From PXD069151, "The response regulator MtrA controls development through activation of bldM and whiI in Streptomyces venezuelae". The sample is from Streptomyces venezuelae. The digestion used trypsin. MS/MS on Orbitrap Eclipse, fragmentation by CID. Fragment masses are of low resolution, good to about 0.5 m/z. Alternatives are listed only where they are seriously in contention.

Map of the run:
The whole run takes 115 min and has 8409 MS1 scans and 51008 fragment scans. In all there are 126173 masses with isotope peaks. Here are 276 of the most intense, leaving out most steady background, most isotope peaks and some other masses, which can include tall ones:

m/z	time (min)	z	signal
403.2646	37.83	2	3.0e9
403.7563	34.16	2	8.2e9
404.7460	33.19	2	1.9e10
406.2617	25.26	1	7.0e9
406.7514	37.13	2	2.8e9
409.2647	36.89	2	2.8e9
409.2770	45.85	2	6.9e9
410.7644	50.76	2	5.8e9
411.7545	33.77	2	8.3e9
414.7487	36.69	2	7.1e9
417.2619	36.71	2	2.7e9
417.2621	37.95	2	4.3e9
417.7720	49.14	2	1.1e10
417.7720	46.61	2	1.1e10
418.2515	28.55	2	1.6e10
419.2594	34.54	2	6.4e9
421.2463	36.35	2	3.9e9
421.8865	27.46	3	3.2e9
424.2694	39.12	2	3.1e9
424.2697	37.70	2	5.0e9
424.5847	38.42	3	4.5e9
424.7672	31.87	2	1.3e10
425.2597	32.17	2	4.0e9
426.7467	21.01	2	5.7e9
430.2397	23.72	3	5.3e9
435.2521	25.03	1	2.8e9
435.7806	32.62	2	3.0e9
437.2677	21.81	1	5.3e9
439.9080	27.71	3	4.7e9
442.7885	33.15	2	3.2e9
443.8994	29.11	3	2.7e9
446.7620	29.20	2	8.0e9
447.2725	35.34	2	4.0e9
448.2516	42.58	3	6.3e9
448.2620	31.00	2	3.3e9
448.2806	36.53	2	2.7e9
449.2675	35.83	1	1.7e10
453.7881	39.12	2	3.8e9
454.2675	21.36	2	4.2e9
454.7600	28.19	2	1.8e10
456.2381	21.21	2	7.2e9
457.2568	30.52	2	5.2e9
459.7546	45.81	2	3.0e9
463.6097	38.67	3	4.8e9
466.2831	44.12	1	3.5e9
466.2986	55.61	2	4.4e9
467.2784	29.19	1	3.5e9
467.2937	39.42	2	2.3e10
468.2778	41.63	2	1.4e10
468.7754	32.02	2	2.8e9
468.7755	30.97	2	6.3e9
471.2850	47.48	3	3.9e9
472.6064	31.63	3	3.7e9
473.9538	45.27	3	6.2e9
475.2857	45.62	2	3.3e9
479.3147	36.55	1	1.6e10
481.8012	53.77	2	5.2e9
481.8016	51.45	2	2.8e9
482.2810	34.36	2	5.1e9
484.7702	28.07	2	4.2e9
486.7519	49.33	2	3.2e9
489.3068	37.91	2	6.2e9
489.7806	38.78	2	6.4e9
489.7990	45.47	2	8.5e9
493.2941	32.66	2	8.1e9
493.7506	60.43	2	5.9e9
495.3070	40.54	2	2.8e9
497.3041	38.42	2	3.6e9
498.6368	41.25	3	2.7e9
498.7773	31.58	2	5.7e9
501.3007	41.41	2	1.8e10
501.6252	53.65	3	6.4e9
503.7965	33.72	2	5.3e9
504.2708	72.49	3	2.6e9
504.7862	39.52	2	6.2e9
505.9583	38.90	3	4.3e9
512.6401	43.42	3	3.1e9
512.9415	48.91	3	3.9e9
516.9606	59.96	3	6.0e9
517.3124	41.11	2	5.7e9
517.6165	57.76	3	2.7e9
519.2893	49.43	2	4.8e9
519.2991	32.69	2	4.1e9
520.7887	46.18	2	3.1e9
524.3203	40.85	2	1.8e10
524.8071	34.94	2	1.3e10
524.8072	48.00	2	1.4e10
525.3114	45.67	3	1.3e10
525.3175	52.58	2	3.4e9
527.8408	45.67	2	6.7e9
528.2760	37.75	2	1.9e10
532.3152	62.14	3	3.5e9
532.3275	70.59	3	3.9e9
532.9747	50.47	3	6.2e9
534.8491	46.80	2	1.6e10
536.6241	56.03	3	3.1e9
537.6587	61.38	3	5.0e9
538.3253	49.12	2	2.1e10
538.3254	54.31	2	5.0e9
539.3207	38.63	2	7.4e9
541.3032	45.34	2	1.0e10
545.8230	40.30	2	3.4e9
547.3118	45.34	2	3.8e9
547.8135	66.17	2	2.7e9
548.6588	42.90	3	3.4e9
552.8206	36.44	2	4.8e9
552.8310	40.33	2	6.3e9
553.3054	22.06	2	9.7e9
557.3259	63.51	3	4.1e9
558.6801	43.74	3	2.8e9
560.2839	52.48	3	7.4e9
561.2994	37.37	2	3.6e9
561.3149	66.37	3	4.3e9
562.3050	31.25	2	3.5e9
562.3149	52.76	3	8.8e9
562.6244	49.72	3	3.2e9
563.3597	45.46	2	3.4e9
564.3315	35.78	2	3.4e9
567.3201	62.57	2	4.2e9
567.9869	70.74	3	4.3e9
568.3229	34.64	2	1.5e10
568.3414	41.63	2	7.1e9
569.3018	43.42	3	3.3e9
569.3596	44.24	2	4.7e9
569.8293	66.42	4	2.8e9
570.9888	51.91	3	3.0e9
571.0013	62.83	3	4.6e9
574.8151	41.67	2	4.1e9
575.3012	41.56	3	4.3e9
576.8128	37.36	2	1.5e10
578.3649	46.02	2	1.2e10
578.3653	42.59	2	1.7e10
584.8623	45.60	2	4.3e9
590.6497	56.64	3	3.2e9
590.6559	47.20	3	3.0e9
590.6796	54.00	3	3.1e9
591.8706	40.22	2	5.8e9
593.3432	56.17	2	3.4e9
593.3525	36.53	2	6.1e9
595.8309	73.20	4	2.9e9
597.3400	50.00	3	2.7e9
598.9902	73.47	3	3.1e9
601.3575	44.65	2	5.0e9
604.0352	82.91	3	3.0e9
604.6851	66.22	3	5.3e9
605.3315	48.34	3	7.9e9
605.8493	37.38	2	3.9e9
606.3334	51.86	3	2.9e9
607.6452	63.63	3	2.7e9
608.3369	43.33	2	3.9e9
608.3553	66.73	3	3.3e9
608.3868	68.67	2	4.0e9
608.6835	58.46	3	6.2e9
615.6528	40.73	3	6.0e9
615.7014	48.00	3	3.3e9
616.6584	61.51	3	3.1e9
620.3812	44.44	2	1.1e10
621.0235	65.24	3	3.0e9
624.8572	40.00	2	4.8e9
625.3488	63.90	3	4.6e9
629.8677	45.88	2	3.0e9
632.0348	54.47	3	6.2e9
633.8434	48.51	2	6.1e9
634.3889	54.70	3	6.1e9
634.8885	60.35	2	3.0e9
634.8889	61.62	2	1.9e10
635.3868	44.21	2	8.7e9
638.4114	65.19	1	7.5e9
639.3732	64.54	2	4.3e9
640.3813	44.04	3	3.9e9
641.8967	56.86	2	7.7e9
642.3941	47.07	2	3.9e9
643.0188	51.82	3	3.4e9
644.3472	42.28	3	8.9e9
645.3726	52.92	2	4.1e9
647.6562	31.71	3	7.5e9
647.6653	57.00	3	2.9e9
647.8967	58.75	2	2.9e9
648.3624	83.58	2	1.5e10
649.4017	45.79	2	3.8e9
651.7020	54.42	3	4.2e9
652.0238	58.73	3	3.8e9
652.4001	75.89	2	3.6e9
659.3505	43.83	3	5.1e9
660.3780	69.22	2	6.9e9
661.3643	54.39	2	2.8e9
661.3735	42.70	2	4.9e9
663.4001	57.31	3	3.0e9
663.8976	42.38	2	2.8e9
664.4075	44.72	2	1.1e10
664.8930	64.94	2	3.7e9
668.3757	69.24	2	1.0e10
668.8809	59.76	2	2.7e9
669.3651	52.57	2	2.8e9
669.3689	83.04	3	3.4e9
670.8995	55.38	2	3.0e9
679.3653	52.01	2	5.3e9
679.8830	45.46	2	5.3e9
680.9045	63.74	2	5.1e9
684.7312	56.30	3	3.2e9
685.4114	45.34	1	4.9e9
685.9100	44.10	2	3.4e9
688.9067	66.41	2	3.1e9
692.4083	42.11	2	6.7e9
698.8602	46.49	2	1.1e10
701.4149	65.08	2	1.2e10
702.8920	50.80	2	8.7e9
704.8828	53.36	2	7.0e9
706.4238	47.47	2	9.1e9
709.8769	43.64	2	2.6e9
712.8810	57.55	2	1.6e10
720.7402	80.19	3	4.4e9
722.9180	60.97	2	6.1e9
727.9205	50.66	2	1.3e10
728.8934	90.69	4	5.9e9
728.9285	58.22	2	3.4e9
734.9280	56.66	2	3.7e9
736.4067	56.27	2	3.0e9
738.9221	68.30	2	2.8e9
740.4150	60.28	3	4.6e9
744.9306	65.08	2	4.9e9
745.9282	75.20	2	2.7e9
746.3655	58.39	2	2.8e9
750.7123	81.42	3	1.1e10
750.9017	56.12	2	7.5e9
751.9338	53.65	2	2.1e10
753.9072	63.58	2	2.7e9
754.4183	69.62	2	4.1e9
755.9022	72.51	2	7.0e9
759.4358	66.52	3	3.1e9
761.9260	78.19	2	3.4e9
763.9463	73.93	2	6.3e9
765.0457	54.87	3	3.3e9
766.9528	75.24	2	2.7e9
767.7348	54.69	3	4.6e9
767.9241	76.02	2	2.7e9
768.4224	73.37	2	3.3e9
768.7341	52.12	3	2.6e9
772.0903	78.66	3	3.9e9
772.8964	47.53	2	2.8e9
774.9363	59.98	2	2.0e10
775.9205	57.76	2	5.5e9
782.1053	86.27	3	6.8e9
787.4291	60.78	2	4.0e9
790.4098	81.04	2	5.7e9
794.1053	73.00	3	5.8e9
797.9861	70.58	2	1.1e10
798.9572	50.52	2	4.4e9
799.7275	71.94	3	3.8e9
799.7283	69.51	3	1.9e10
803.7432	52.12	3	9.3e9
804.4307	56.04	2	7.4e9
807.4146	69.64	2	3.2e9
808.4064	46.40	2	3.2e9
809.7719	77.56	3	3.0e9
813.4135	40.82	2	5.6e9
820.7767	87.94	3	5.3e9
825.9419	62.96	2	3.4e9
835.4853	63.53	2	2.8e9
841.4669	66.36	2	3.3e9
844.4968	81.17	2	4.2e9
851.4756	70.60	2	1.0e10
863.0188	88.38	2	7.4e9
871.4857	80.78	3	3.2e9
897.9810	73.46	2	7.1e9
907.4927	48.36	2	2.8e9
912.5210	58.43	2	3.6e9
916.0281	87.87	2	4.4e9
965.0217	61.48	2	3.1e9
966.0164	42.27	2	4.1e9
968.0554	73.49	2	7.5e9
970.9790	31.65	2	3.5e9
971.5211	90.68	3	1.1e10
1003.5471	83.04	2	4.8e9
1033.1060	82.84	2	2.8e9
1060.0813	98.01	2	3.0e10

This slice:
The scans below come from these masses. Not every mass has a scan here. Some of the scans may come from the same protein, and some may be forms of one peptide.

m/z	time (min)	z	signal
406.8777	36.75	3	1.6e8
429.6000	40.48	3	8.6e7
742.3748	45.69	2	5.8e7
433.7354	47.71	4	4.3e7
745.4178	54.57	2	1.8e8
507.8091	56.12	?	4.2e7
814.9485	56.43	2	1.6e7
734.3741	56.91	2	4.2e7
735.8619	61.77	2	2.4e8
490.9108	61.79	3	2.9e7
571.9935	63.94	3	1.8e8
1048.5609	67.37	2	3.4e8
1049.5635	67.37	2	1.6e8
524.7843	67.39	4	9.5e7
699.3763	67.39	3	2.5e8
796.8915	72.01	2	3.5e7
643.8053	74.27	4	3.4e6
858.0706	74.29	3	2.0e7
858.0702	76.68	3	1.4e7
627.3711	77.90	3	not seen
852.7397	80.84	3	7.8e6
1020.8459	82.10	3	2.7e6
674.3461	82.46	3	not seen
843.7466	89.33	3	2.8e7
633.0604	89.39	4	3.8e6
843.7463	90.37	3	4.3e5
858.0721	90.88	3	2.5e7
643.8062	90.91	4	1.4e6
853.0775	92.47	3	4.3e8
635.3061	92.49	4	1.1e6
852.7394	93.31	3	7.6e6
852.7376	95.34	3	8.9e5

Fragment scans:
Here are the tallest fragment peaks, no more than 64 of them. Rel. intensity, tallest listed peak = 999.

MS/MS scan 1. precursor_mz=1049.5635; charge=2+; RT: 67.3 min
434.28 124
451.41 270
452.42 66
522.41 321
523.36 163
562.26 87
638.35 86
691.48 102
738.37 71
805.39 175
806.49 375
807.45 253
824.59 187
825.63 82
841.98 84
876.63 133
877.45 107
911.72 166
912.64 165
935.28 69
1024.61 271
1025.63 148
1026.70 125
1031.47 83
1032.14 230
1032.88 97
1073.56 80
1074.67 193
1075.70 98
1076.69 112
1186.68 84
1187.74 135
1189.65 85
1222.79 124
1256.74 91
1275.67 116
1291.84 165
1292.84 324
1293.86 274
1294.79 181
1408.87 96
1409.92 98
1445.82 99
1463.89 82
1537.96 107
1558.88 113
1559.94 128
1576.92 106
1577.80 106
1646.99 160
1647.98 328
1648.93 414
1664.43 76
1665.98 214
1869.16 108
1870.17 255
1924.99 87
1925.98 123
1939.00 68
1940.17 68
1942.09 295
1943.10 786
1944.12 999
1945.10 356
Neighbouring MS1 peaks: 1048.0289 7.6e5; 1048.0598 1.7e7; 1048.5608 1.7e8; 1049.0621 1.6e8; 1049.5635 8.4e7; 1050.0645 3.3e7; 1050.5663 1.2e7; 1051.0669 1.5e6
Ions assigned: 451.41 y1 | 522.41 y2 | 1073.56 y7 | 1291.84 y9 | 434.28 b1 | 562.26 b2 | 805.39 b5 | 876.63 b6 | 1186.68 b8 | 806.49 y5-NH3 | 1256.74 b9-NH3 | 452.42 y1 isotope | 807.45 y5-NH3 isotope
Candidates, best first:
1) [TMTpro]-EQGADAFYSSTLAK[TMTpro] isolated at M+2 0.70
2) [TMTpro]-EQ[Deamidated]GADAFYSSTLAK[TMTpro] isolated at M+1 0.15
Deamidation and a 13C precursor both add about 1 Da.
Protein: Alkylhalidase CmlS (Q9AL91)

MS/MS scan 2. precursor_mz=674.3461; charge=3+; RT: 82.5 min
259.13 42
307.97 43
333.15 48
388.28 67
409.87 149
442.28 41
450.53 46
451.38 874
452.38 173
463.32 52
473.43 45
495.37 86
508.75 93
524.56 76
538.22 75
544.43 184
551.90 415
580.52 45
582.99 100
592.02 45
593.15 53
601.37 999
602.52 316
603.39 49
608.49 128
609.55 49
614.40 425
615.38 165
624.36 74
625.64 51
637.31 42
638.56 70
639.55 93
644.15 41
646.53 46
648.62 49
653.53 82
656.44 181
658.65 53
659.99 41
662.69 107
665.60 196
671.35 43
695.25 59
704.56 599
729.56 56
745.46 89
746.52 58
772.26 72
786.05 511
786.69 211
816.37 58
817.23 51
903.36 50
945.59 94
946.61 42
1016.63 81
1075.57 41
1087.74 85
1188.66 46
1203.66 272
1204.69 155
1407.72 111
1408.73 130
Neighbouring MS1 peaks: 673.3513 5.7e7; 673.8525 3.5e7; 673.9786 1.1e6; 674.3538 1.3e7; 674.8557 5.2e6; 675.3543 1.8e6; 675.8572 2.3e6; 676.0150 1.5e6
Ions assigned: 451.38 y1 | 614.40 y2 | 671.35 y3 | 409.87 y4++ | 745.46 b6 | 816.37 b7 | 945.59 b8 | 473.43 b8++ | 1203.66 b10 | 1407.72 b12 | 704.56 b12++ | 786.05 b13++ | 653.53 y3-H2O | 1188.66 y7-NH3 | 452.38 y1 isotope | 946.61 b8 isotope | 1204.69 b10 isotope
Candidates, best first:
1) QIFQDLAEEEFGYK[TMTpro] 0.99
Protein: Alkylhalidase CmlS (Q9AL91)

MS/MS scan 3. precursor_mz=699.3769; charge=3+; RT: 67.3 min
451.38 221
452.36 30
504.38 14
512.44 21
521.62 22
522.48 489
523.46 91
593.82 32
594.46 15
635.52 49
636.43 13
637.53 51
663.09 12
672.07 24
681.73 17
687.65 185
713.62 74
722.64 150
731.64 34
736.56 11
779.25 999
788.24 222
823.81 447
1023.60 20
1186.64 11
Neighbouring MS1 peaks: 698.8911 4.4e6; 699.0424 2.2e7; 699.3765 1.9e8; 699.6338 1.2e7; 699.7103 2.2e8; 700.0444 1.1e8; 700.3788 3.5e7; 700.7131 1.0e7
Ions assigned: 451.38 y1 | 522.48 y2 | 635.52 y3 | 736.56 y4 | 1023.60 b7 | 512.44 b7++ | 1186.64 b8 | 593.82 b8++ | 731.64 b11++ | 788.24 b12++ | 823.81 b13++ | 504.38 y2-H2O | 672.07 b10-H2O++ | 722.64 b11-H2O++ | 779.25 b12-H2O++ | 452.36 y1 isotope | 523.46 y2 isotope | 636.43 y3 isotope
Candidates, best first:
1) [TMTpro]-EQGADAFYSSTLAK[TMTpro] 0.99
Protein: Alkylhalidase CmlS (Q9AL91)

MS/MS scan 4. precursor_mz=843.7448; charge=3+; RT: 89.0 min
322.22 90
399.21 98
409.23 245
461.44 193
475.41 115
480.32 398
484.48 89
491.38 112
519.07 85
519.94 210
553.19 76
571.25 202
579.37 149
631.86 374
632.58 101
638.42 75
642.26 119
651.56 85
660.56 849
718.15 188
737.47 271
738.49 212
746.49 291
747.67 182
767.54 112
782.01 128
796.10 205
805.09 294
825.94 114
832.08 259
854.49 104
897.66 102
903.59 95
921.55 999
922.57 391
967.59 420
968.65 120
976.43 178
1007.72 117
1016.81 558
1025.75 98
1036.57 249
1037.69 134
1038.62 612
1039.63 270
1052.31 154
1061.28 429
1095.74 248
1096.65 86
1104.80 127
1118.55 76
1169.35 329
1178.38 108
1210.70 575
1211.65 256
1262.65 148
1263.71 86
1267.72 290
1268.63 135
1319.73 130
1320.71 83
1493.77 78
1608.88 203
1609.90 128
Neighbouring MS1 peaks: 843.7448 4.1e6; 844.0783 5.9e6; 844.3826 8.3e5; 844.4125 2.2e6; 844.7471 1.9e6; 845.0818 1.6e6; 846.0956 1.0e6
Ions assigned: 322.22 y2 | 409.23 y3 | 480.32 y4 | 579.37 y5 | 737.47 y7 | 921.55 y9 | 461.44 y9++ | 1036.57 y10 | 519.07 y10++ | 1262.65 y12 | 631.86 y12++ | 1319.73 y13 | 660.56 y13++ | 718.15 y14++ | 746.49 y15++ | 782.01 y16++ | 491.38 b1 | 638.42 b2 | 767.54 b3 | 854.49 b4 | 967.59 b5 | 484.48 b5++ | 1038.62 b6 | 1210.70 b8 | 1267.72 b9 | 1493.77 b11 | 1608.88 b12 | 805.09 b12++ | 1025.75 b17++ | 1061.28 b18++ | 1104.80 b19++ | 1178.38 b20++ | 903.59 y9-H2O | 651.56 y13-H2O++ | 796.10 b12-H2O++ | 1016.81 b17-H2O++ | 1052.31 b18-H2O++ | 1169.35 b20-H2O++ | 1095.74 b7 or b19-H2O++ | 922.57 y9 isotope | 968.65 b5 isotope | 1037.69 y10 isotope | 1039.63 b6 isotope | 1211.65 b8 isotope | 1263.71 y12 isotope | 1268.63 b9 isotope | 1320.71 y13 isotope | 1609.90 b12 isotope
Candidates, best first:
1) [TMTpro]-WFESLAGN[Deamidated]GPEDPSGTVASFR 0.95
Protein: Alkylhalidase CmlS (Q9AL91)

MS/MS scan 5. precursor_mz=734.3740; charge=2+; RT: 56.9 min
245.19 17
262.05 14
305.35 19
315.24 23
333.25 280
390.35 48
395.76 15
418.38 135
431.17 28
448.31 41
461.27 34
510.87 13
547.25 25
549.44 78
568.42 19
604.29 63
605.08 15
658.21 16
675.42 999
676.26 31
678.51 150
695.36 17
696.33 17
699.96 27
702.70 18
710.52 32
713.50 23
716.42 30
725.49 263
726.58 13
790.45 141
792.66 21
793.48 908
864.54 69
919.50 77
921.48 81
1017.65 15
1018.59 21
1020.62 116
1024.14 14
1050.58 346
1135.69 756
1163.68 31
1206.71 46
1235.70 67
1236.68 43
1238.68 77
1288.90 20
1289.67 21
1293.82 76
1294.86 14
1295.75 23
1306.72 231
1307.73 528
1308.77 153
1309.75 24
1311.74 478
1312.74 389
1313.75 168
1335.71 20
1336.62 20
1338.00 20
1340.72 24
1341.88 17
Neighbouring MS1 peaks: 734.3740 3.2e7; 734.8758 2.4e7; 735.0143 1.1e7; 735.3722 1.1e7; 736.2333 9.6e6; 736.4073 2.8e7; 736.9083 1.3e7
Ions assigned: 333.25 y3 | 448.31 y4 | 547.25 y5 | 604.29 y6 | 675.42 y7 | 790.45 y8 | 919.50 y9 | 1050.58 y10 | 418.38 b1 | 549.44 b2 | 678.51 b3 | 793.48 b4 | 864.54 b5 | 921.48 b6 | 1020.62 b7 | 1135.69 b8 | 1206.71 b9 | 1293.82 b10 | 315.24 y3-H2O | 431.17 y4-NH3 | 390.35 a1 | 725.49 parent-H2O++ | 676.26 y7 isotope | 1294.86 b10 isotope
Candidates, best first:
1) [TMTpro]-LMEDAGVDASR 0.99
Protein: RNA helicase (DEJ46_18695, A0A5P2AS06)

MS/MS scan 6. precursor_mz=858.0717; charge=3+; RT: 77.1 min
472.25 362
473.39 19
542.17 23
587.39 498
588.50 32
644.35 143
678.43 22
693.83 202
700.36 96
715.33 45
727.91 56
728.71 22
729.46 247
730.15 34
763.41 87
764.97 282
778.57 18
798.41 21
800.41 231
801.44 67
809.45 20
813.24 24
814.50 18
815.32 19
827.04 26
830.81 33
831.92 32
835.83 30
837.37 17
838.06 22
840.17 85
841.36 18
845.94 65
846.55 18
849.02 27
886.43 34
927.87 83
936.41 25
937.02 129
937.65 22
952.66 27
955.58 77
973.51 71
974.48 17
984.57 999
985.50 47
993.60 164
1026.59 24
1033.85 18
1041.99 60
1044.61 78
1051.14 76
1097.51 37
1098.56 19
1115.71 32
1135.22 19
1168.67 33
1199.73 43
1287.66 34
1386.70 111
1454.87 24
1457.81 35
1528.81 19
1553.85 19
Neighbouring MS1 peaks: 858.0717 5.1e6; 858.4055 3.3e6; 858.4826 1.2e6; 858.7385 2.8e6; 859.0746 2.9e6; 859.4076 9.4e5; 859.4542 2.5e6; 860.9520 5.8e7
Ions assigned: 472.25 y4 | 587.39 y5 | 700.36 y6 | 973.51 y9 | 1044.61 y10 | 1115.71 y11 | 1287.66 b9 | 644.35 b9++ | 1386.70 b10 | 693.83 b10++ | 1457.81 b11 | 729.46 b11++ | 1528.81 b12 | 764.97 b12++ | 800.41 b13++ | 886.43 b15++ | 937.02 b16++ | 993.60 b17++ | 1051.14 b18++ | 1199.73 b21++ | 955.58 y9-H2O | 1026.59 y10-H2O | 849.02 b14-H2O++ | 927.87 b16-H2O++ | 984.57 b17-H2O++ | 588.50 y5 isotope | 974.48 y9 isotope
Candidates, best first:
1) [TMTpro]-DASM[Oxidation]AM[Oxidation]C[Carbamidomethyl]ALVAAADGTIDPAER 0.90
Protein: Tellurite resistance TerB (DEJ46_08475, A0A5P2AS96)

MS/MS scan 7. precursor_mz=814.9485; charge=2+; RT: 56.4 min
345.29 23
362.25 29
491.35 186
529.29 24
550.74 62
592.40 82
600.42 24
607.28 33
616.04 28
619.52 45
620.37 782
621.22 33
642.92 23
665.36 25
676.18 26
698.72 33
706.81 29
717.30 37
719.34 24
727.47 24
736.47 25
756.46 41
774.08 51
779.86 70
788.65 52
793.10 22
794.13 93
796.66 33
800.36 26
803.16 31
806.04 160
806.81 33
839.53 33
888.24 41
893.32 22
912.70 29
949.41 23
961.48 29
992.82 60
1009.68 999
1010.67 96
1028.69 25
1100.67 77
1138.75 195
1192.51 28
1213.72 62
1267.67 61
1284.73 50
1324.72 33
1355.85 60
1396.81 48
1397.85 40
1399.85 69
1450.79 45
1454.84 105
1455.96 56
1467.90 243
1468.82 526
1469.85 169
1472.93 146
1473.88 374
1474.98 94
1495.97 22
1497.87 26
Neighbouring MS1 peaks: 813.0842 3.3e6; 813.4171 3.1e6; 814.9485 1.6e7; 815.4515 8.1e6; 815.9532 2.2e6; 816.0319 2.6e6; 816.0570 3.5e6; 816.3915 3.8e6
Ions assigned: 345.29 y3 | 529.29 y5 | 600.42 y6 | 912.70 y9 | 1009.68 y10 | 1138.75 y11 | 362.25 b1 | 491.35 b2 | 620.37 b3 | 717.30 b4 | 1100.67 b8 | 1213.72 b9 | 1284.73 b10 | 1355.85 b11 | 1454.84 b12 | 592.40 a3 | 806.04 parent-H2O++ | 621.22 b3 isotope | 1010.67 y10 isotope | 1455.96 b12 isotope
Candidates, best first:
1) [TMTpro]-GEEPPSQALAAVR 0.99
Protein: AfsR-like protein (afsR, A5Z1X4)

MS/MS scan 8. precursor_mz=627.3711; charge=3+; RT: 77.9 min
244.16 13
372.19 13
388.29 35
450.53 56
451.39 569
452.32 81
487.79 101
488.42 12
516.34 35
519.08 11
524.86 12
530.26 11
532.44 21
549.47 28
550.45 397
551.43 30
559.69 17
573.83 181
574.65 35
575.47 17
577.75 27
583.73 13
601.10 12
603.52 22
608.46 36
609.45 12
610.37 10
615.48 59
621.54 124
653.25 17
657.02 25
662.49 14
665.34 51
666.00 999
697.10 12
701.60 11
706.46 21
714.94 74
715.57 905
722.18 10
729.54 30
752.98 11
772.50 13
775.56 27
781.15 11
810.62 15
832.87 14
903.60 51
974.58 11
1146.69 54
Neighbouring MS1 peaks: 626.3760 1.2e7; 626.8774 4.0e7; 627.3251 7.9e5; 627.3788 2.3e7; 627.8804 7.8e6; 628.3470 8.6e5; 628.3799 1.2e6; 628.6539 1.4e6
Ions assigned: 451.39 y1 | 550.45 y2 | 621.54 y3 | 775.56 b4 | 388.29 b4++ | 903.60 b5 | 487.79 b6++ | 1146.69 b8 | 573.83 b8++ | 666.00 b10++ | 715.57 b11++ | 532.44 y2-H2O | 603.52 y3-H2O | 657.02 b10-H2O++ | 706.46 b11-H2O++ | 452.32 y1 isotope | 551.43 y2 isotope
Candidates, best first:
1) [TMTpro]-LDELQAGDLAVK[TMTpro] 0.99
Protein: AfsR-like protein (afsR, A5Z1X4)

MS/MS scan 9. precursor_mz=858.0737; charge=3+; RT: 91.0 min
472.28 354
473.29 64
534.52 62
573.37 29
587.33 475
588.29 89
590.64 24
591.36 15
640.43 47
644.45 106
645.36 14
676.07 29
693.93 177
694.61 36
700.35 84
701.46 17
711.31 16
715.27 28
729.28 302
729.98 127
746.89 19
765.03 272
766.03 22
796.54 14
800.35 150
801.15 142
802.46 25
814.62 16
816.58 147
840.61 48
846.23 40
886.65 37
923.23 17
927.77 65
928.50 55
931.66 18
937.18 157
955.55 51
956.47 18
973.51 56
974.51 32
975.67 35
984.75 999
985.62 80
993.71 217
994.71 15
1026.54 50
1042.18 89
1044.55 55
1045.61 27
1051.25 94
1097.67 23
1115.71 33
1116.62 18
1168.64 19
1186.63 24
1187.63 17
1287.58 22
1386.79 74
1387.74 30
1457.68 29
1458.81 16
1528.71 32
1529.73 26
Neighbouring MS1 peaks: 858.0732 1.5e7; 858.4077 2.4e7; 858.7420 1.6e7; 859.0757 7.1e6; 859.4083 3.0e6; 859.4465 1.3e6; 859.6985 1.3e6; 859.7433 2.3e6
Same precursor as scan 6, but 14 min later. The peaks in common include scan 6's b17++, b18++, y4, y5, y6, y9, y10 and y11.
Ions assigned: 472.28 y4 | 587.33 y5 | 700.35 y6 | 973.51 y9 | 1044.55 y10 | 1115.71 y11 | 1186.63 y12 | 1287.58 b9 | 644.45 b9++ | 1386.79 b10 | 693.93 b10++ | 1457.68 b11 | 729.28 b11++ | 1528.71 b12 | 765.03 b12++ | 800.35 b13++ | 886.65 b15++ | 937.18 b16++ | 993.71 b17++ | 1051.25 b18++ | 955.55 y9-H2O | 1026.54 y10-H2O | 984.75 b17-H2O++ | 588.29 y5 isotope | 701.46 y6 isotope | 956.47 y9-H2O isotope | 974.51 y9 isotope | 1045.61 y10 isotope | 1116.62 y11 isotope | 1187.63 y12 isotope | 1387.74 b10 isotope | 1458.81 b11 isotope | 1529.73 b12 isotope
Candidates, best first:
1) [TMTpro]-DASM[Oxidation]AM[Oxidation]C[Carbamidomethyl]ALVAAADGTIDPAER 0.90
Protein: Tellurite resistance TerB (DEJ46_08475, A0A5P2AS96)

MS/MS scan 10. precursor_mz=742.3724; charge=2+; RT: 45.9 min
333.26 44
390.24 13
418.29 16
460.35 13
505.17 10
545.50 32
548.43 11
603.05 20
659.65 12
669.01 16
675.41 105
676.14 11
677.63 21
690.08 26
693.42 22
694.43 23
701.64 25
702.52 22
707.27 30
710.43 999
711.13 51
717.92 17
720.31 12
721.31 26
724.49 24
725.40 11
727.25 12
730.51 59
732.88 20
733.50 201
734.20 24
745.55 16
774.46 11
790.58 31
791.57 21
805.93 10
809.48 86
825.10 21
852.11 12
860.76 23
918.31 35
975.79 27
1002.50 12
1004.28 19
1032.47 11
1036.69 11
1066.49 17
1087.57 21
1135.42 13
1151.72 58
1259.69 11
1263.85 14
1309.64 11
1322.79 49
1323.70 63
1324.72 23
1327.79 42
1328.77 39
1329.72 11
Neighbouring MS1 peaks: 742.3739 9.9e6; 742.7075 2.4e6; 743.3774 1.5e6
Against scan 5, this peptide measures about 16.00 Da heavier. The peaks in common include scan 5's y3, y7 and y8. Shifted by that mass: that scan's b3 to 694.43, b4 to 809.48, b8 to 1151.72.
Ions assigned: 333.26 y3 | 675.41 y7 | 790.58 y8 | 694.43 b3 | 809.48 b4 | 1151.72 b8 | 733.50 parent-H2O++
Candidates, best first:
1) [TMTpro]-LM[Oxidation]EDAGVDASR 0.99
Protein: RNA helicase (DEJ46_18695, A0A5P2AS06)

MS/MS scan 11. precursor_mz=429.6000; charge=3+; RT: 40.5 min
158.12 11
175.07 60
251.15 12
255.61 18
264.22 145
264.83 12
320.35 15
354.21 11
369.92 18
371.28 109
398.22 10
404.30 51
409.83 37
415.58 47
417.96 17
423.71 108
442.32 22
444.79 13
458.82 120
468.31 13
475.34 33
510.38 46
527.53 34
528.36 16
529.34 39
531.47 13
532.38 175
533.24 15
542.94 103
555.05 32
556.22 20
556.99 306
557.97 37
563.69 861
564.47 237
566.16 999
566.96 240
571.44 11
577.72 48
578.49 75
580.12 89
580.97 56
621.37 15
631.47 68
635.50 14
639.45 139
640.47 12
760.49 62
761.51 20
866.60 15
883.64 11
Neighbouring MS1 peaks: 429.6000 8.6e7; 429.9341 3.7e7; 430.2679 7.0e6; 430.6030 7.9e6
Ions assigned: 175.07 y1 | 371.28 y3 | 264.22 y4++ | 442.32 y8++ | 404.30 b1 | 475.34 b2 | 532.38 b3 | 631.47 b4 | 760.49 b5 | 458.82 b6++ | 556.99 b8++ | 510.38 y4-NH3 | 639.45 y5-NH3 | 423.71 parent-H2O+++ | 533.24 b3 isotope | 640.47 y5-NH3 isotope | 761.51 b5 isotope
Candidates, best first:
1) [TMTpro]-VAGVERPVR 0.99
Protein: Signal transduction histidine-protein kinase/phosphatase MprB (DEJ46_25530, A0A5P2B121)

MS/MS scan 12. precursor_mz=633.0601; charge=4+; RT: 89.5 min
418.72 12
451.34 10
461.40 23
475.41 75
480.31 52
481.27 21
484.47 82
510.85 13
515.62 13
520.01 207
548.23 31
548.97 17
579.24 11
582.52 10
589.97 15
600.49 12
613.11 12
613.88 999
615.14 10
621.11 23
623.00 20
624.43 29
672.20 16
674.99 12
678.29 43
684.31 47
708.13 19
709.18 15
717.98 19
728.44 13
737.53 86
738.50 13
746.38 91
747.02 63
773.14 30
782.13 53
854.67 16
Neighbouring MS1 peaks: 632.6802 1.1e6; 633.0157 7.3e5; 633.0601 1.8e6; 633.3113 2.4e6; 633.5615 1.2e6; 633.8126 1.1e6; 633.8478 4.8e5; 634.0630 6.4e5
Same neutral mass as scan 4, in a different charge state. Recurring here: that scan's b5++, y4, y7, y9++, y15++ and y16++.
Ions assigned: 480.31 y4 | 737.53 y7 | 461.40 y9++ | 746.38 y15++ | 782.13 y16++ | 484.47 b5++ | 520.01 b6++ | 623.00 y12-H2O++ | 773.14 y16-H2O++ | 481.27 y4 isotope | 738.50 y7 isotope
Candidates, best first:
1) [TMTpro]-WFESLAGN[Deamidated]GPEDPSGTVASFR 0.70
Protein: Alkylhalidase CmlS (Q9AL91), if the peptide is right

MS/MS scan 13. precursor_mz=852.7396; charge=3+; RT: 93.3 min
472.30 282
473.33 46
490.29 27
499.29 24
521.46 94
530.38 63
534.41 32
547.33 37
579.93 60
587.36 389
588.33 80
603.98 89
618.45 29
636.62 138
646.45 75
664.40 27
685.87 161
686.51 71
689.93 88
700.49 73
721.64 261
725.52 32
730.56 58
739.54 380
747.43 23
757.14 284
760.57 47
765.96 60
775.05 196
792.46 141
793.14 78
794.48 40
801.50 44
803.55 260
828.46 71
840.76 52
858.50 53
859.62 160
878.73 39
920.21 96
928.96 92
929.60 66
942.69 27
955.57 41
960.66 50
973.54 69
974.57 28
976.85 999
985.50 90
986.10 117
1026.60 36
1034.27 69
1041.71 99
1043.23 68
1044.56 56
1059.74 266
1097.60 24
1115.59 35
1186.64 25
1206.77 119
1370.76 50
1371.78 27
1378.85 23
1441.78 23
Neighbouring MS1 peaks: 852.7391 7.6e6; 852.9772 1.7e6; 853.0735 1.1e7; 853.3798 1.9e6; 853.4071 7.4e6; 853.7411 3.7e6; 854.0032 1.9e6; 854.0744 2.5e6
Against scan 6, the neutral mass is about 16.00 Da lighter. The peaks in common include scan 6's y4, y5, y9, y10 and y11. Moved by the same mass, divided by the ion's charge: that scan's b9++ to 636.62, b10 to 1370.76, b10++ to 685.87, b11 to 1441.78, b11++ to 721.64.
Ions assigned: 472.30 y4 | 587.36 y5 | 801.50 y7 | 858.50 y8 | 973.54 y9 | 1044.56 y10 | 1115.59 y11 | 1186.64 y12 | 725.52 b4 | 636.62 b9++ | 1370.76 b10 | 685.87 b10++ | 1441.78 b11 | 721.64 b11++ | 757.14 b12++ | 792.46 b13++ | 928.96 b16++ | 985.50 b17++ | 1043.23 b18++ | 920.21 b16-H2O++ | 976.85 b17-H2O++ | 588.33 y5 isotope | 974.57 y9 isotope | 1371.78 b10 isotope
Candidates, best first:
1) [TMTpro]-DASM[Oxidation]AMC[Carbamidomethyl]ALVAAADGTIDPAER 0.60
2) [TMTpro]-DASMAM[Oxidation]C[Carbamidomethyl]ALVAAADGTIDPAER 0.30
Too few site-determining ions to place the modification firmly.
Protein: Tellurite resistance TerB (DEJ46_08475, A0A5P2AS96)

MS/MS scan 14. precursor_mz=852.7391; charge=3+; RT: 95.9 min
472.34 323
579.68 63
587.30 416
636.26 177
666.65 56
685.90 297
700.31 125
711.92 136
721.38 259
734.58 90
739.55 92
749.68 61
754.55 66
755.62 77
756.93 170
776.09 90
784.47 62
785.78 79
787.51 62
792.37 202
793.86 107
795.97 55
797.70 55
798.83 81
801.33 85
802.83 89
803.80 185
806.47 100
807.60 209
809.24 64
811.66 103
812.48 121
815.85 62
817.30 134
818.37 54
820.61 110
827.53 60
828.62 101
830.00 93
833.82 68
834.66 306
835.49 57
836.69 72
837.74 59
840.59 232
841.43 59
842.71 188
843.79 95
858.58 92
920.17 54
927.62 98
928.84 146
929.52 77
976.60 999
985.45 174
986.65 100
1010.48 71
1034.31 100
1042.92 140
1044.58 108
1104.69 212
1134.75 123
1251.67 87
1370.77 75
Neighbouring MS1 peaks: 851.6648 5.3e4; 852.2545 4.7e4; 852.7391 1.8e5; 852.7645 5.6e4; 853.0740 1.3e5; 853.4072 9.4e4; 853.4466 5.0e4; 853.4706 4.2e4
Compared with scan 6, this peptide measures about 16.00 Da lighter. Shared peaks include scan 6's y4, y5, y6 and y10. Moved by the same mass, divided by the ion's charge: scan 6's b10 to 1370.77, b11++ to 721.38, b12++ to 756.93, b13++ to 792.37, b16++ to 928.84.
Ions assigned: 472.34 y4 | 587.30 y5 | 700.31 y6 | 801.33 y7 | 858.58 y8 | 1044.58 y10 | 927.62 b6 | 1370.77 b10 | 721.38 b11++ | 756.93 b12++ | 792.37 b13++ | 928.84 b16++ | 985.45 b17++ | 1042.92 b18++ | 784.47 y7-NH3 | 920.17 b16-H2O++ | 976.60 b17-H2O++
Candidates, best first:
1) [TMTpro]-DASM[Oxidation]AMC[Carbamidomethyl]ALVAAADGTIDPAER 0.60
2) [TMTpro]-DASMAM[Oxidation]C[Carbamidomethyl]ALVAAADGTIDPAER 0.30
Too few site-determining ions to place the modification firmly.
Protein: Tellurite resistance TerB (DEJ46_08475, A0A5P2AS96)

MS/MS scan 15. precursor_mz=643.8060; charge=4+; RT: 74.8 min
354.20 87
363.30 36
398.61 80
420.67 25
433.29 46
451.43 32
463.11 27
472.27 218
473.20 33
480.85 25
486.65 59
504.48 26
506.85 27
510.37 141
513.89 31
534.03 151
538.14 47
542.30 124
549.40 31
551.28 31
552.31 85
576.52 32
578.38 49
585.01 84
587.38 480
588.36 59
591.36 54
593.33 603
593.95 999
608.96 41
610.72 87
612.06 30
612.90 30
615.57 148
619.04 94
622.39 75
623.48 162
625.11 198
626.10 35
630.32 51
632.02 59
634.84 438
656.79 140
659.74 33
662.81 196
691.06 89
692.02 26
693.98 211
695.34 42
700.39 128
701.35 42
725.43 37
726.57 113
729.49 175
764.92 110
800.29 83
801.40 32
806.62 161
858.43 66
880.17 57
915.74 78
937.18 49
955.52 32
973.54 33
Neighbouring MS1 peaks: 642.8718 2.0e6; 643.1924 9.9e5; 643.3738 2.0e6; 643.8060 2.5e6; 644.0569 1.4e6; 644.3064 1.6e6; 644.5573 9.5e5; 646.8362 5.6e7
The same neutral mass as scan 6, in a different charge state, but 2 min earlier. Recurring here: that scan's b10++, b11++, b12++, b13++, y4, y5, y6 and y9.
Ions assigned: 472.27 y4 | 587.38 y5 | 700.39 y6 | 858.43 y8 | 973.54 y9 | 593.95 y12++ | 578.38 b3 | 725.43 b4 | 693.98 b10++ | 729.49 b11++ | 764.92 b12++ | 800.29 b13++ | 585.01 y12-H2O++ | 691.06 y14-H2O++ | 726.57 y15-H2O++ | 806.62 y16-H2O++ | 588.36 y5 isotope | 701.35 y6 isotope
Candidates, best first:
1) [TMTpro]-DASM[Oxidation]AM[Oxidation]C[Carbamidomethyl]ALVAAADGTIDPAER 0.90
Protein: Tellurite resistance TerB (DEJ46_08475, A0A5P2AS96)

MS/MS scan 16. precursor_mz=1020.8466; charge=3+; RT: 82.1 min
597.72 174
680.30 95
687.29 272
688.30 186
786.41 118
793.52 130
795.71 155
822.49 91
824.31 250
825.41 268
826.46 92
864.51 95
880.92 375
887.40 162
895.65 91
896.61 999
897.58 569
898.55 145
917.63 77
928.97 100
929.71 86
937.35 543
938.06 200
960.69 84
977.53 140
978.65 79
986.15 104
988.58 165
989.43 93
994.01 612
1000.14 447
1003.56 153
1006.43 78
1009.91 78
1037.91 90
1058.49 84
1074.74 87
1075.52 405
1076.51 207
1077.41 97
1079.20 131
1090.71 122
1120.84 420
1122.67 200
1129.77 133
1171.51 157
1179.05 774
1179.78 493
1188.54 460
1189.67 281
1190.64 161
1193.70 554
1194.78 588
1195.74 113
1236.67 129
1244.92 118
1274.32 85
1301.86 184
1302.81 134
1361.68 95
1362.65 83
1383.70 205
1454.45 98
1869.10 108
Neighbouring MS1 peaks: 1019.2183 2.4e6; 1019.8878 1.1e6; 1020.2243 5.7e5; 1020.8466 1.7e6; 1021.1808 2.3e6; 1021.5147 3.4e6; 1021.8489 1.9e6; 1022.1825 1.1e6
Ions assigned: 887.40 y9 | 994.01 y20++ | 1079.20 y22++ | 1179.05 y24++ | 937.35 b16++ | 1037.91 b18++ | 1122.67 b20++ | 1193.70 b22++
Candidates, best first:
1) [TMTpro]-GEDPEAAVAEVTEAAEAEVAAAAVEAER isolated at M+1 0.50
2) [TMTpro]-LLEETSRGVEEVSRASGYGTPESM[Oxidation]R 0.15
The evidence is split between these peptides.
Protein: RNA helicase (DEJ46_18695, A0A5P2AS06), if the peptide is right

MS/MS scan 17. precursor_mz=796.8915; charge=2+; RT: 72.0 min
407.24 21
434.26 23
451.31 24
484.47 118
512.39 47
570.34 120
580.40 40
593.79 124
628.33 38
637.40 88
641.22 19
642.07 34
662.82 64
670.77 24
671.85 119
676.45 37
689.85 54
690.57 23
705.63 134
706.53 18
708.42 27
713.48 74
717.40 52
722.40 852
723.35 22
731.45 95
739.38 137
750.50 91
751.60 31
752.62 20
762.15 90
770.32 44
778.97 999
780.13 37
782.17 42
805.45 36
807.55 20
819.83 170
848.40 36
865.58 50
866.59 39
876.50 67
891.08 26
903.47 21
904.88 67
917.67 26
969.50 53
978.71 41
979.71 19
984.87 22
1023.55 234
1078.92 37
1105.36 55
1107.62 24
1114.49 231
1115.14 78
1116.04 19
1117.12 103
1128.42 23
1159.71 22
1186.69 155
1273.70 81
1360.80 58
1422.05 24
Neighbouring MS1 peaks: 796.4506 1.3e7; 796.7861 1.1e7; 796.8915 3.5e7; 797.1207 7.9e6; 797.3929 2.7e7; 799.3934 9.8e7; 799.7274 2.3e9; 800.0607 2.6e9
Ions assigned: 407.24 y4 | 570.34 y5 | 717.40 y6 | 903.47 y8 | 1159.71 y11 | 434.26 b1 | 690.57 b4 | 805.45 b5 | 876.50 b6 | 1023.55 b7 | 1186.69 b8 | 1273.70 b9 | 1360.80 b10
Candidates, best first:
1) [TMTpro]-EQGADAFYSSTL 0.90
Protein: Alkylhalidase CmlS (Q9AL91)

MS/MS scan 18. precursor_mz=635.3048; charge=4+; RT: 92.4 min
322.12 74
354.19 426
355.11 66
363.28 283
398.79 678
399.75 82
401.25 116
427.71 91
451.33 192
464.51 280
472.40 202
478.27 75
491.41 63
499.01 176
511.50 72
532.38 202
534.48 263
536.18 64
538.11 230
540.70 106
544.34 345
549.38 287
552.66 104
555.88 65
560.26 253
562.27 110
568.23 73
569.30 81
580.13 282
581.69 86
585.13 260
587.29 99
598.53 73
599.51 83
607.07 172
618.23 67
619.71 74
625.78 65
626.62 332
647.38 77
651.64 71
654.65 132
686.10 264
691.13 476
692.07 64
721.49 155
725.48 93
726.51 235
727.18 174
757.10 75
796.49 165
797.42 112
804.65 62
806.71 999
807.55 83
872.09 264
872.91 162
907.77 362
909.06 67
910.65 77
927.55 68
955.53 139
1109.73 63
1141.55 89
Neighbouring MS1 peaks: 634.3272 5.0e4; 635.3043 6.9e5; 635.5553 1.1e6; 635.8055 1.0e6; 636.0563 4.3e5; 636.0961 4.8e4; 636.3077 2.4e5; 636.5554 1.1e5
Relative to scan 15, the neutral mass is about 34.00 Da lighter. Shared peaks include that scan's b4, y4 and y5.
Ions assigned: 472.40 y4 | 587.29 y5 | 401.25 y7++ | 955.53 y9 | 478.27 y9++ | 549.38 y11++ | 585.13 y12++ | 691.13 y14++ | 726.51 y15++ | 806.71 y16++ | 872.09 y17++ | 907.77 y18++ | 491.41 b2 | 725.48 b4 | 796.49 b5 | 398.79 b5++ | 927.55 b6 | 544.34 b7++ | 721.49 b11++ | 757.10 b12++ | 569.30 y5-H2O | 560.26 b3-H2O
Candidates, best first:
1) [TMTpro]-DASM[Oxidation]AMC[Carbamidomethyl]ALVAAAD[Dehydrated]GTIDPAER 0.55
2) [TMTpro]-DASM[Oxidation]AMC[Carbamidomethyl]ALVAAADGT[Dehydrated]IDPAER 0.20
3) [TMTpro]-DASM[Oxidation]AMC[Carbamidomethyl]ALVAAADGTID[Dehydrated]PAER 0.10
Too few site-determining ions to place the modification firmly.
Protein: Tellurite resistance TerB (DEJ46_08475, A0A5P2AS96)

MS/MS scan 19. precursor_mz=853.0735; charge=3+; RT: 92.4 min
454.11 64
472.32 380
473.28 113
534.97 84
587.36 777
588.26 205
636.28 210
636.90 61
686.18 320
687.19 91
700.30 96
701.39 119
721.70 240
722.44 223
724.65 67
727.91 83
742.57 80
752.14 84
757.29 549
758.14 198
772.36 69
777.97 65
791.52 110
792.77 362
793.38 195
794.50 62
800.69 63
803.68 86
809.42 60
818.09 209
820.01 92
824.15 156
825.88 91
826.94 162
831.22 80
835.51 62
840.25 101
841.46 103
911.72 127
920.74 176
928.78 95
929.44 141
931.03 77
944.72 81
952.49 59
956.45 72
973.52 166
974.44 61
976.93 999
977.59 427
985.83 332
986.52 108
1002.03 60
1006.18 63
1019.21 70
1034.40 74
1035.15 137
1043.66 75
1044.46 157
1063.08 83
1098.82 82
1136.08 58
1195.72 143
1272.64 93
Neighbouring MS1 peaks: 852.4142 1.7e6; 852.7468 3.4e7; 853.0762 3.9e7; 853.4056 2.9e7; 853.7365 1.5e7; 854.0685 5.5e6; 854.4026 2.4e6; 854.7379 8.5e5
Ions assigned: 472.32 y4 | 587.36 y5 | 973.52 y9 | 1044.46 y10 | 721.70 b11++ | 757.29 b12++ | 792.77 b13++ | 985.83 b17++ | 956.45 y9-NH3 | 700.30 y6 or y14++ | 588.26 y5 isotope | 974.44 y9 isotope
Candidates, best first:
1) [TMTpro]-DASMAM[Oxidation]C[Carbamidomethyl]ALVAAADGTIDPAER isolated at M+1 0.30
2) [TMTpro]-DASM[Oxidation]AMC[Carbamidomethyl]ALVAAADGTIDPAER isolated at M+1 0.25
Too few site-determining ions to place the modification firmly.
Protein: Tellurite resistance TerB (DEJ46_08475, A0A5P2AS96), if the peptide is right

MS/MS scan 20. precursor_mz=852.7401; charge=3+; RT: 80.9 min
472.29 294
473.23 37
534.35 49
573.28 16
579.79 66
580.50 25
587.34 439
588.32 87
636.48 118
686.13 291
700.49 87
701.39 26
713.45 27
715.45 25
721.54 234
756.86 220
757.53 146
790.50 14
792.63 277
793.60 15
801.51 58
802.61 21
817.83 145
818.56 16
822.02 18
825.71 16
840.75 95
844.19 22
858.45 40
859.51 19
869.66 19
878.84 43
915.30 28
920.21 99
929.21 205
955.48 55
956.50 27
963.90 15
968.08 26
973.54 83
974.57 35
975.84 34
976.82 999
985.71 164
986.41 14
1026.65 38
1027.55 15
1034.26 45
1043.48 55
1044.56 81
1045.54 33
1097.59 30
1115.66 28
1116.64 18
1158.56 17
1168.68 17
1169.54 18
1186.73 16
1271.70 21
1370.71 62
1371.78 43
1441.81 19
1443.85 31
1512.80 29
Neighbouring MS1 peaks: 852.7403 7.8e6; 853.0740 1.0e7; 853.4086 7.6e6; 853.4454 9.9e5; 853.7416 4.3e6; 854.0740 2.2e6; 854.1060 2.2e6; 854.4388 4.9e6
Compared with scan 6, the neutral mass is about 15.99 Da lighter. The peaks in common include scan 6's y4, y5, y6, y9, y10 and y11. Moved by the same mass, divided by the ion's charge: scan 6's b9 to 1271.70, b9++ to 636.48, b10 to 1370.71, b10++ to 686.13, b11 to 1441.81.
Ions assigned: 472.29 y4 | 587.34 y5 | 700.49 y6 | 801.51 y7 | 858.45 y8 | 973.54 y9 | 1044.56 y10 | 1115.66 y11 | 1158.56 b8 | 1271.70 b9 | 636.48 b9++ | 1370.71 b10 | 686.13 b10++ | 1441.81 b11 | 721.54 b11++ | 1512.80 b12 | 756.86 b12++ | 792.63 b13++ | 929.21 b16++ | 985.71 b17++ | 955.48 y9-H2O | 1097.59 y11-H2O | 920.21 b16-H2O++ | 976.82 b17-H2O++ | 588.32 y5 isotope | 701.39 y6 isotope | 802.61 y7 isotope | 859.51 y8 isotope | 974.57 y9 isotope | 1045.54 y10 isotope | 1116.64 y11 isotope | 1371.78 b10 isotope
Candidates, best first:
1) [TMTpro]-DASMAM[Oxidation]C[Carbamidomethyl]ALVAAADGTIDPAER 0.50
2) [TMTpro]-DASM[Oxidation]AMC[Carbamidomethyl]ALVAAADGTIDPAER 0.45
Too few site-determining ions to place the modification firmly.
Protein: Tellurite resistance TerB (DEJ46_08475, A0A5P2AS96)

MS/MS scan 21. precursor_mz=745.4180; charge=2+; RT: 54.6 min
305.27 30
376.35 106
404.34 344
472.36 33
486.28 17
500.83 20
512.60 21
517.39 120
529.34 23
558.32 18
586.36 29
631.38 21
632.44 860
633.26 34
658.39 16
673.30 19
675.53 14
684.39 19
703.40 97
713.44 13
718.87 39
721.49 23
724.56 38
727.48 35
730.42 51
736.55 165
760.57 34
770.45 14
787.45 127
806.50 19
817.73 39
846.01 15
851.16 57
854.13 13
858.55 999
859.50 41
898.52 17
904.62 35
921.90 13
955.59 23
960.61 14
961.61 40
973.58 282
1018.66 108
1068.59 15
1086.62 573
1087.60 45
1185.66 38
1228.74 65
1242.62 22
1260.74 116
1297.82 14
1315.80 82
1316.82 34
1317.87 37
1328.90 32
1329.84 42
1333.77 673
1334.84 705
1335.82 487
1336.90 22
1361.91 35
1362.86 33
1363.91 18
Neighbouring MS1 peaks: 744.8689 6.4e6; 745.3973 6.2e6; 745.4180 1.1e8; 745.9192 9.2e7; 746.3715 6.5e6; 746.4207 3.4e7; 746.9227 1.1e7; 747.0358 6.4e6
Ions assigned: 472.36 y4 | 529.34 y5 | 586.36 y6 | 730.42 y8 | 787.45 y9 | 858.55 y10 | 973.58 y11 | 1086.62 y12 | 404.34 b1 | 517.39 b2 | 632.44 b3 | 703.40 b4 | 760.57 b5 | 904.62 b7 | 961.61 b8 | 1018.66 b9 | 1228.74 b11 | 1315.80 b12 | 955.59 y11-H2O | 1068.59 y12-H2O | 376.35 a1 | 736.55 parent-H2O++ | 633.26 b3 isotope | 859.50 y10 isotope | 1087.60 y12 isotope | 1316.82 b12 isotope
Candidates, best first:
1) [TMTpro]-VIDAGGSGGPISR 0.99
Protein: Alkylhalidase CmlS (Q9AL91)

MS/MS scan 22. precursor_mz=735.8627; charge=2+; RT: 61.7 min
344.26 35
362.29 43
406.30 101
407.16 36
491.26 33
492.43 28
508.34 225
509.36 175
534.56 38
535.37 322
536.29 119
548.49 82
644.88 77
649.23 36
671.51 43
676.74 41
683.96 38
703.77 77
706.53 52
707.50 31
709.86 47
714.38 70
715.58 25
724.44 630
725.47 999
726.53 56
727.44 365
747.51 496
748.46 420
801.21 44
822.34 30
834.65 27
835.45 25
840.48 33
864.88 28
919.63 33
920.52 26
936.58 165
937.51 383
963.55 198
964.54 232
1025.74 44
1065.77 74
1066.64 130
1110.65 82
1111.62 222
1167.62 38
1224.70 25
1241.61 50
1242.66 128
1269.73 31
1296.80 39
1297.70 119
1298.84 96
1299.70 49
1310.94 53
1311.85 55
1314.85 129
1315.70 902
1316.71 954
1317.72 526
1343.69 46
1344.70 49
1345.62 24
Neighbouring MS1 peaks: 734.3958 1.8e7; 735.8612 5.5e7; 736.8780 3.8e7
Ions assigned: 508.34 y3 | 724.44 y5 | 936.58 y7 | 406.30 b1 | 535.37 b2 | 747.51 b4 | 963.55 b6 | 1110.65 b7 | 1296.80 b8 | 344.26 y2-NH3 | 491.26 y3-NH3 | 822.34 y6-NH3 | 407.16 b1 isotope | 536.29 b2 isotope
Candidates, best first:
1) [TMTpro]-TEPDSEFWR 0.99
Protein: Alkylhalidase CmlS (Q9AL91)

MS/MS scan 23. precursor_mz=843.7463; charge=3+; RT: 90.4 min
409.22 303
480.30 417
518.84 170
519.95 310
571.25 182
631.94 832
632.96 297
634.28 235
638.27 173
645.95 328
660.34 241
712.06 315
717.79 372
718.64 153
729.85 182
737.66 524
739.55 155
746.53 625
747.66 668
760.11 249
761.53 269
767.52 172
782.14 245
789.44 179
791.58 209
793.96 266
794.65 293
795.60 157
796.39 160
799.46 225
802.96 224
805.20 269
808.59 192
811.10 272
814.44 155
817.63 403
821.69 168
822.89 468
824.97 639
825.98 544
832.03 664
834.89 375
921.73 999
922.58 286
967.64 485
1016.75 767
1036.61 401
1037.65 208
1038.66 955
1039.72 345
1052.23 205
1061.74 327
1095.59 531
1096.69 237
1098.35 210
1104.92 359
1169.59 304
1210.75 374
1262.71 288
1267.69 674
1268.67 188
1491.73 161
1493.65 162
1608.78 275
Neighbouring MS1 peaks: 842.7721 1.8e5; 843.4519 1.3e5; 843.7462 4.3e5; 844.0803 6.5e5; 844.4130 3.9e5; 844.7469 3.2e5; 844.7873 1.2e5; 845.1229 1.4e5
Same precursor as scan 4. Recurring here: that scan's y10, y10++, y12, y12++, y13++, y14++, y15++ and y16++.
Ions assigned: 409.22 y3 | 480.30 y4 | 921.73 y9 | 1036.61 y10 | 518.84 y10++ | 1262.71 y12 | 631.94 y12++ | 660.34 y13++ | 717.79 y14++ | 1491.73 y15 | 746.53 y15++ | 782.14 y16++ | 767.52 b3 | 967.64 b5 | 1038.66 b6 | 1210.75 b8 | 1267.69 b9 | 747.66 b11++ | 1608.78 b12 | 805.20 b12++ | 1104.92 b19++ | 1016.75 b17-H2O++ | 1052.23 b18-H2O++ | 739.55 a3 | 737.66 y7 or y15-H2O++ | 1095.59 b7 or b19-H2O++ | 922.58 y9 isotope | 1037.65 y10 isotope | 1039.72 b6 isotope | 1268.67 b9 isotope
Candidates, best first:
1) [TMTpro]-WFESLAGN[Deamidated]GPEDPSGTVASFR 0.95
Protein: Alkylhalidase CmlS (Q9AL91)

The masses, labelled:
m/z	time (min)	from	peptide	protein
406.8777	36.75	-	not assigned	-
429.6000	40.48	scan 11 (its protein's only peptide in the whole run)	[TMTpro]-VAGVERPVR	Signal transduction histidine-protein kinase/phosphatase MprB (A0A5P2B121) (rests on one peptide)
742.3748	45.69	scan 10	[TMTpro]-LM[Oxidation]EDAGVDASR	RNA helicase (A0A5P2AS06)
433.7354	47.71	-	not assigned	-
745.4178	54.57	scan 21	[TMTpro]-VIDAGGSGGPISR	Alkylhalidase CmlS (Q9AL91)
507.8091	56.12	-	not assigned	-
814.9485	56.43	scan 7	[TMTpro]-GEEPPSQALAAVR	afsR
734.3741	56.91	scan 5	[TMTpro]-LMEDAGVDASR	RNA helicase (A0A5P2AS06)
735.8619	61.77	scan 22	[TMTpro]-TEPDSEFWR	Alkylhalidase CmlS (Q9AL91)
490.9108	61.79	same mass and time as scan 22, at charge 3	[TMTpro]-TEPDSEFWR	Alkylhalidase CmlS (Q9AL91)
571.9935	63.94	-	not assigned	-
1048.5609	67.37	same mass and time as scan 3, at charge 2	[TMTpro]-EQGADAFYSSTLAK[TMTpro]	Alkylhalidase CmlS (Q9AL91)
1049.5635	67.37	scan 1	[TMTpro]-EQGADAFYSSTLAK[TMTpro] isolated at M+2 (uncertain)	Alkylhalidase CmlS (Q9AL91)
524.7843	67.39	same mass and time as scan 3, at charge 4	[TMTpro]-EQGADAFYSSTLAK[TMTpro]	Alkylhalidase CmlS (Q9AL91)
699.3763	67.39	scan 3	[TMTpro]-EQGADAFYSSTLAK[TMTpro]	Alkylhalidase CmlS (Q9AL91)
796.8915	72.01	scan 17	[TMTpro]-EQGADAFYSSTL	Alkylhalidase CmlS (Q9AL91)
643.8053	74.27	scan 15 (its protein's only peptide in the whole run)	[TMTpro]-DASM[Oxidation]AM[Oxidation]C[Carbamidomethyl]ALVAAADGTIDPAER	Tellurite resistance TerB (A0A5P2AS96) (rests on one peptide)
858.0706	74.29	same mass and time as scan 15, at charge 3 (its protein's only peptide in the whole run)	[TMTpro]-DASM[Oxidation]AM[Oxidation]C[Carbamidomethyl]ALVAAADGTIDPAER	Tellurite resistance TerB (A0A5P2AS96) (rests on one peptide)
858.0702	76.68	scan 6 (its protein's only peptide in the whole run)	[TMTpro]-DASM[Oxidation]AM[Oxidation]C[Carbamidomethyl]ALVAAADGTIDPAER	Tellurite resistance TerB (A0A5P2AS96) (rests on one peptide)
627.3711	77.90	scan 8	[TMTpro]-LDELQAGDLAVK[TMTpro]	afsR
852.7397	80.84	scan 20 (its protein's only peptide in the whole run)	[TMTpro]-DASMAM[Oxidation]C[Carbamidomethyl]ALVAAADGTIDPAER (site uncertain)	Tellurite resistance TerB (A0A5P2AS96) (rests on one peptide)
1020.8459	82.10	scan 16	[TMTpro]-GEDPEAAVAEVTEAAEAEVAAAAVEAER isolated at M+1 (uncertain)	RNA helicase (A0A5P2AS06), if the peptide is right
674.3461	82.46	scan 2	QIFQDLAEEEFGYK[TMTpro]	Alkylhalidase CmlS (Q9AL91)
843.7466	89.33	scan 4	[TMTpro]-WFESLAGN[Deamidated]GPEDPSGTVASFR	Alkylhalidase CmlS (Q9AL91)
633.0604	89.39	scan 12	[TMTpro]-WFESLAGN[Deamidated]GPEDPSGTVASFR (uncertain)	Alkylhalidase CmlS (Q9AL91), if the peptide is right
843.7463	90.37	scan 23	[TMTpro]-WFESLAGN[Deamidated]GPEDPSGTVASFR	Alkylhalidase CmlS (Q9AL91)
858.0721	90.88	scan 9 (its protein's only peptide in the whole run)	[TMTpro]-DASM[Oxidation]AM[Oxidation]C[Carbamidomethyl]ALVAAADGTIDPAER	Tellurite resistance TerB (A0A5P2AS96) (rests on one peptide)
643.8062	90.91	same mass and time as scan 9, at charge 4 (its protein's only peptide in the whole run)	[TMTpro]-DASM[Oxidation]AM[Oxidation]C[Carbamidomethyl]ALVAAADGTIDPAER	Tellurite resistance TerB (A0A5P2AS96) (rests on one peptide)
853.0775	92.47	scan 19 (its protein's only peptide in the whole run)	[TMTpro]-DASMAM[Oxidation]C[Carbamidomethyl]ALVAAADGTIDPAER isolated at M+1 (only a guess)	Tellurite resistance TerB (A0A5P2AS96), if the peptide is right (rests on one peptide)
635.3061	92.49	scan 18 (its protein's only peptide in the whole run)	[TMTpro]-DASM[Oxidation]AMC[Carbamidomethyl]ALVAAAD[Dehydrated]GTIDPAER (site uncertain)	Tellurite resistance TerB (A0A5P2AS96) (rests on one peptide)
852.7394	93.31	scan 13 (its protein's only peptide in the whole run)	[TMTpro]-DASM[Oxidation]AMC[Carbamidomethyl]ALVAAADGTIDPAER (site uncertain)	Tellurite resistance TerB (A0A5P2AS96) (rests on one peptide)
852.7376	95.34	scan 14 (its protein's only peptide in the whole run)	[TMTpro]-DASM[Oxidation]AMC[Carbamidomethyl]ALVAAADGTIDPAER (site uncertain)	Tellurite resistance TerB (A0A5P2AS96) (rests on one peptide)

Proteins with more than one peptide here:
- Scans 1, 2, 3, 4, 17, 21, 22 and 23: 6 peptides of Alkylhalidase CmlS (Q9AL91). These scans cover residues 160-172, 242-255, 370-378, 395-415 and 509-522 of its 577 residues. Scan 12 may belong here too.
- Scans 7 and 8: 2 peptides of AfsR-like protein (afsR, A5Z1X4). These scans cover residues 147-159 and 587-598 of its 1056 residues.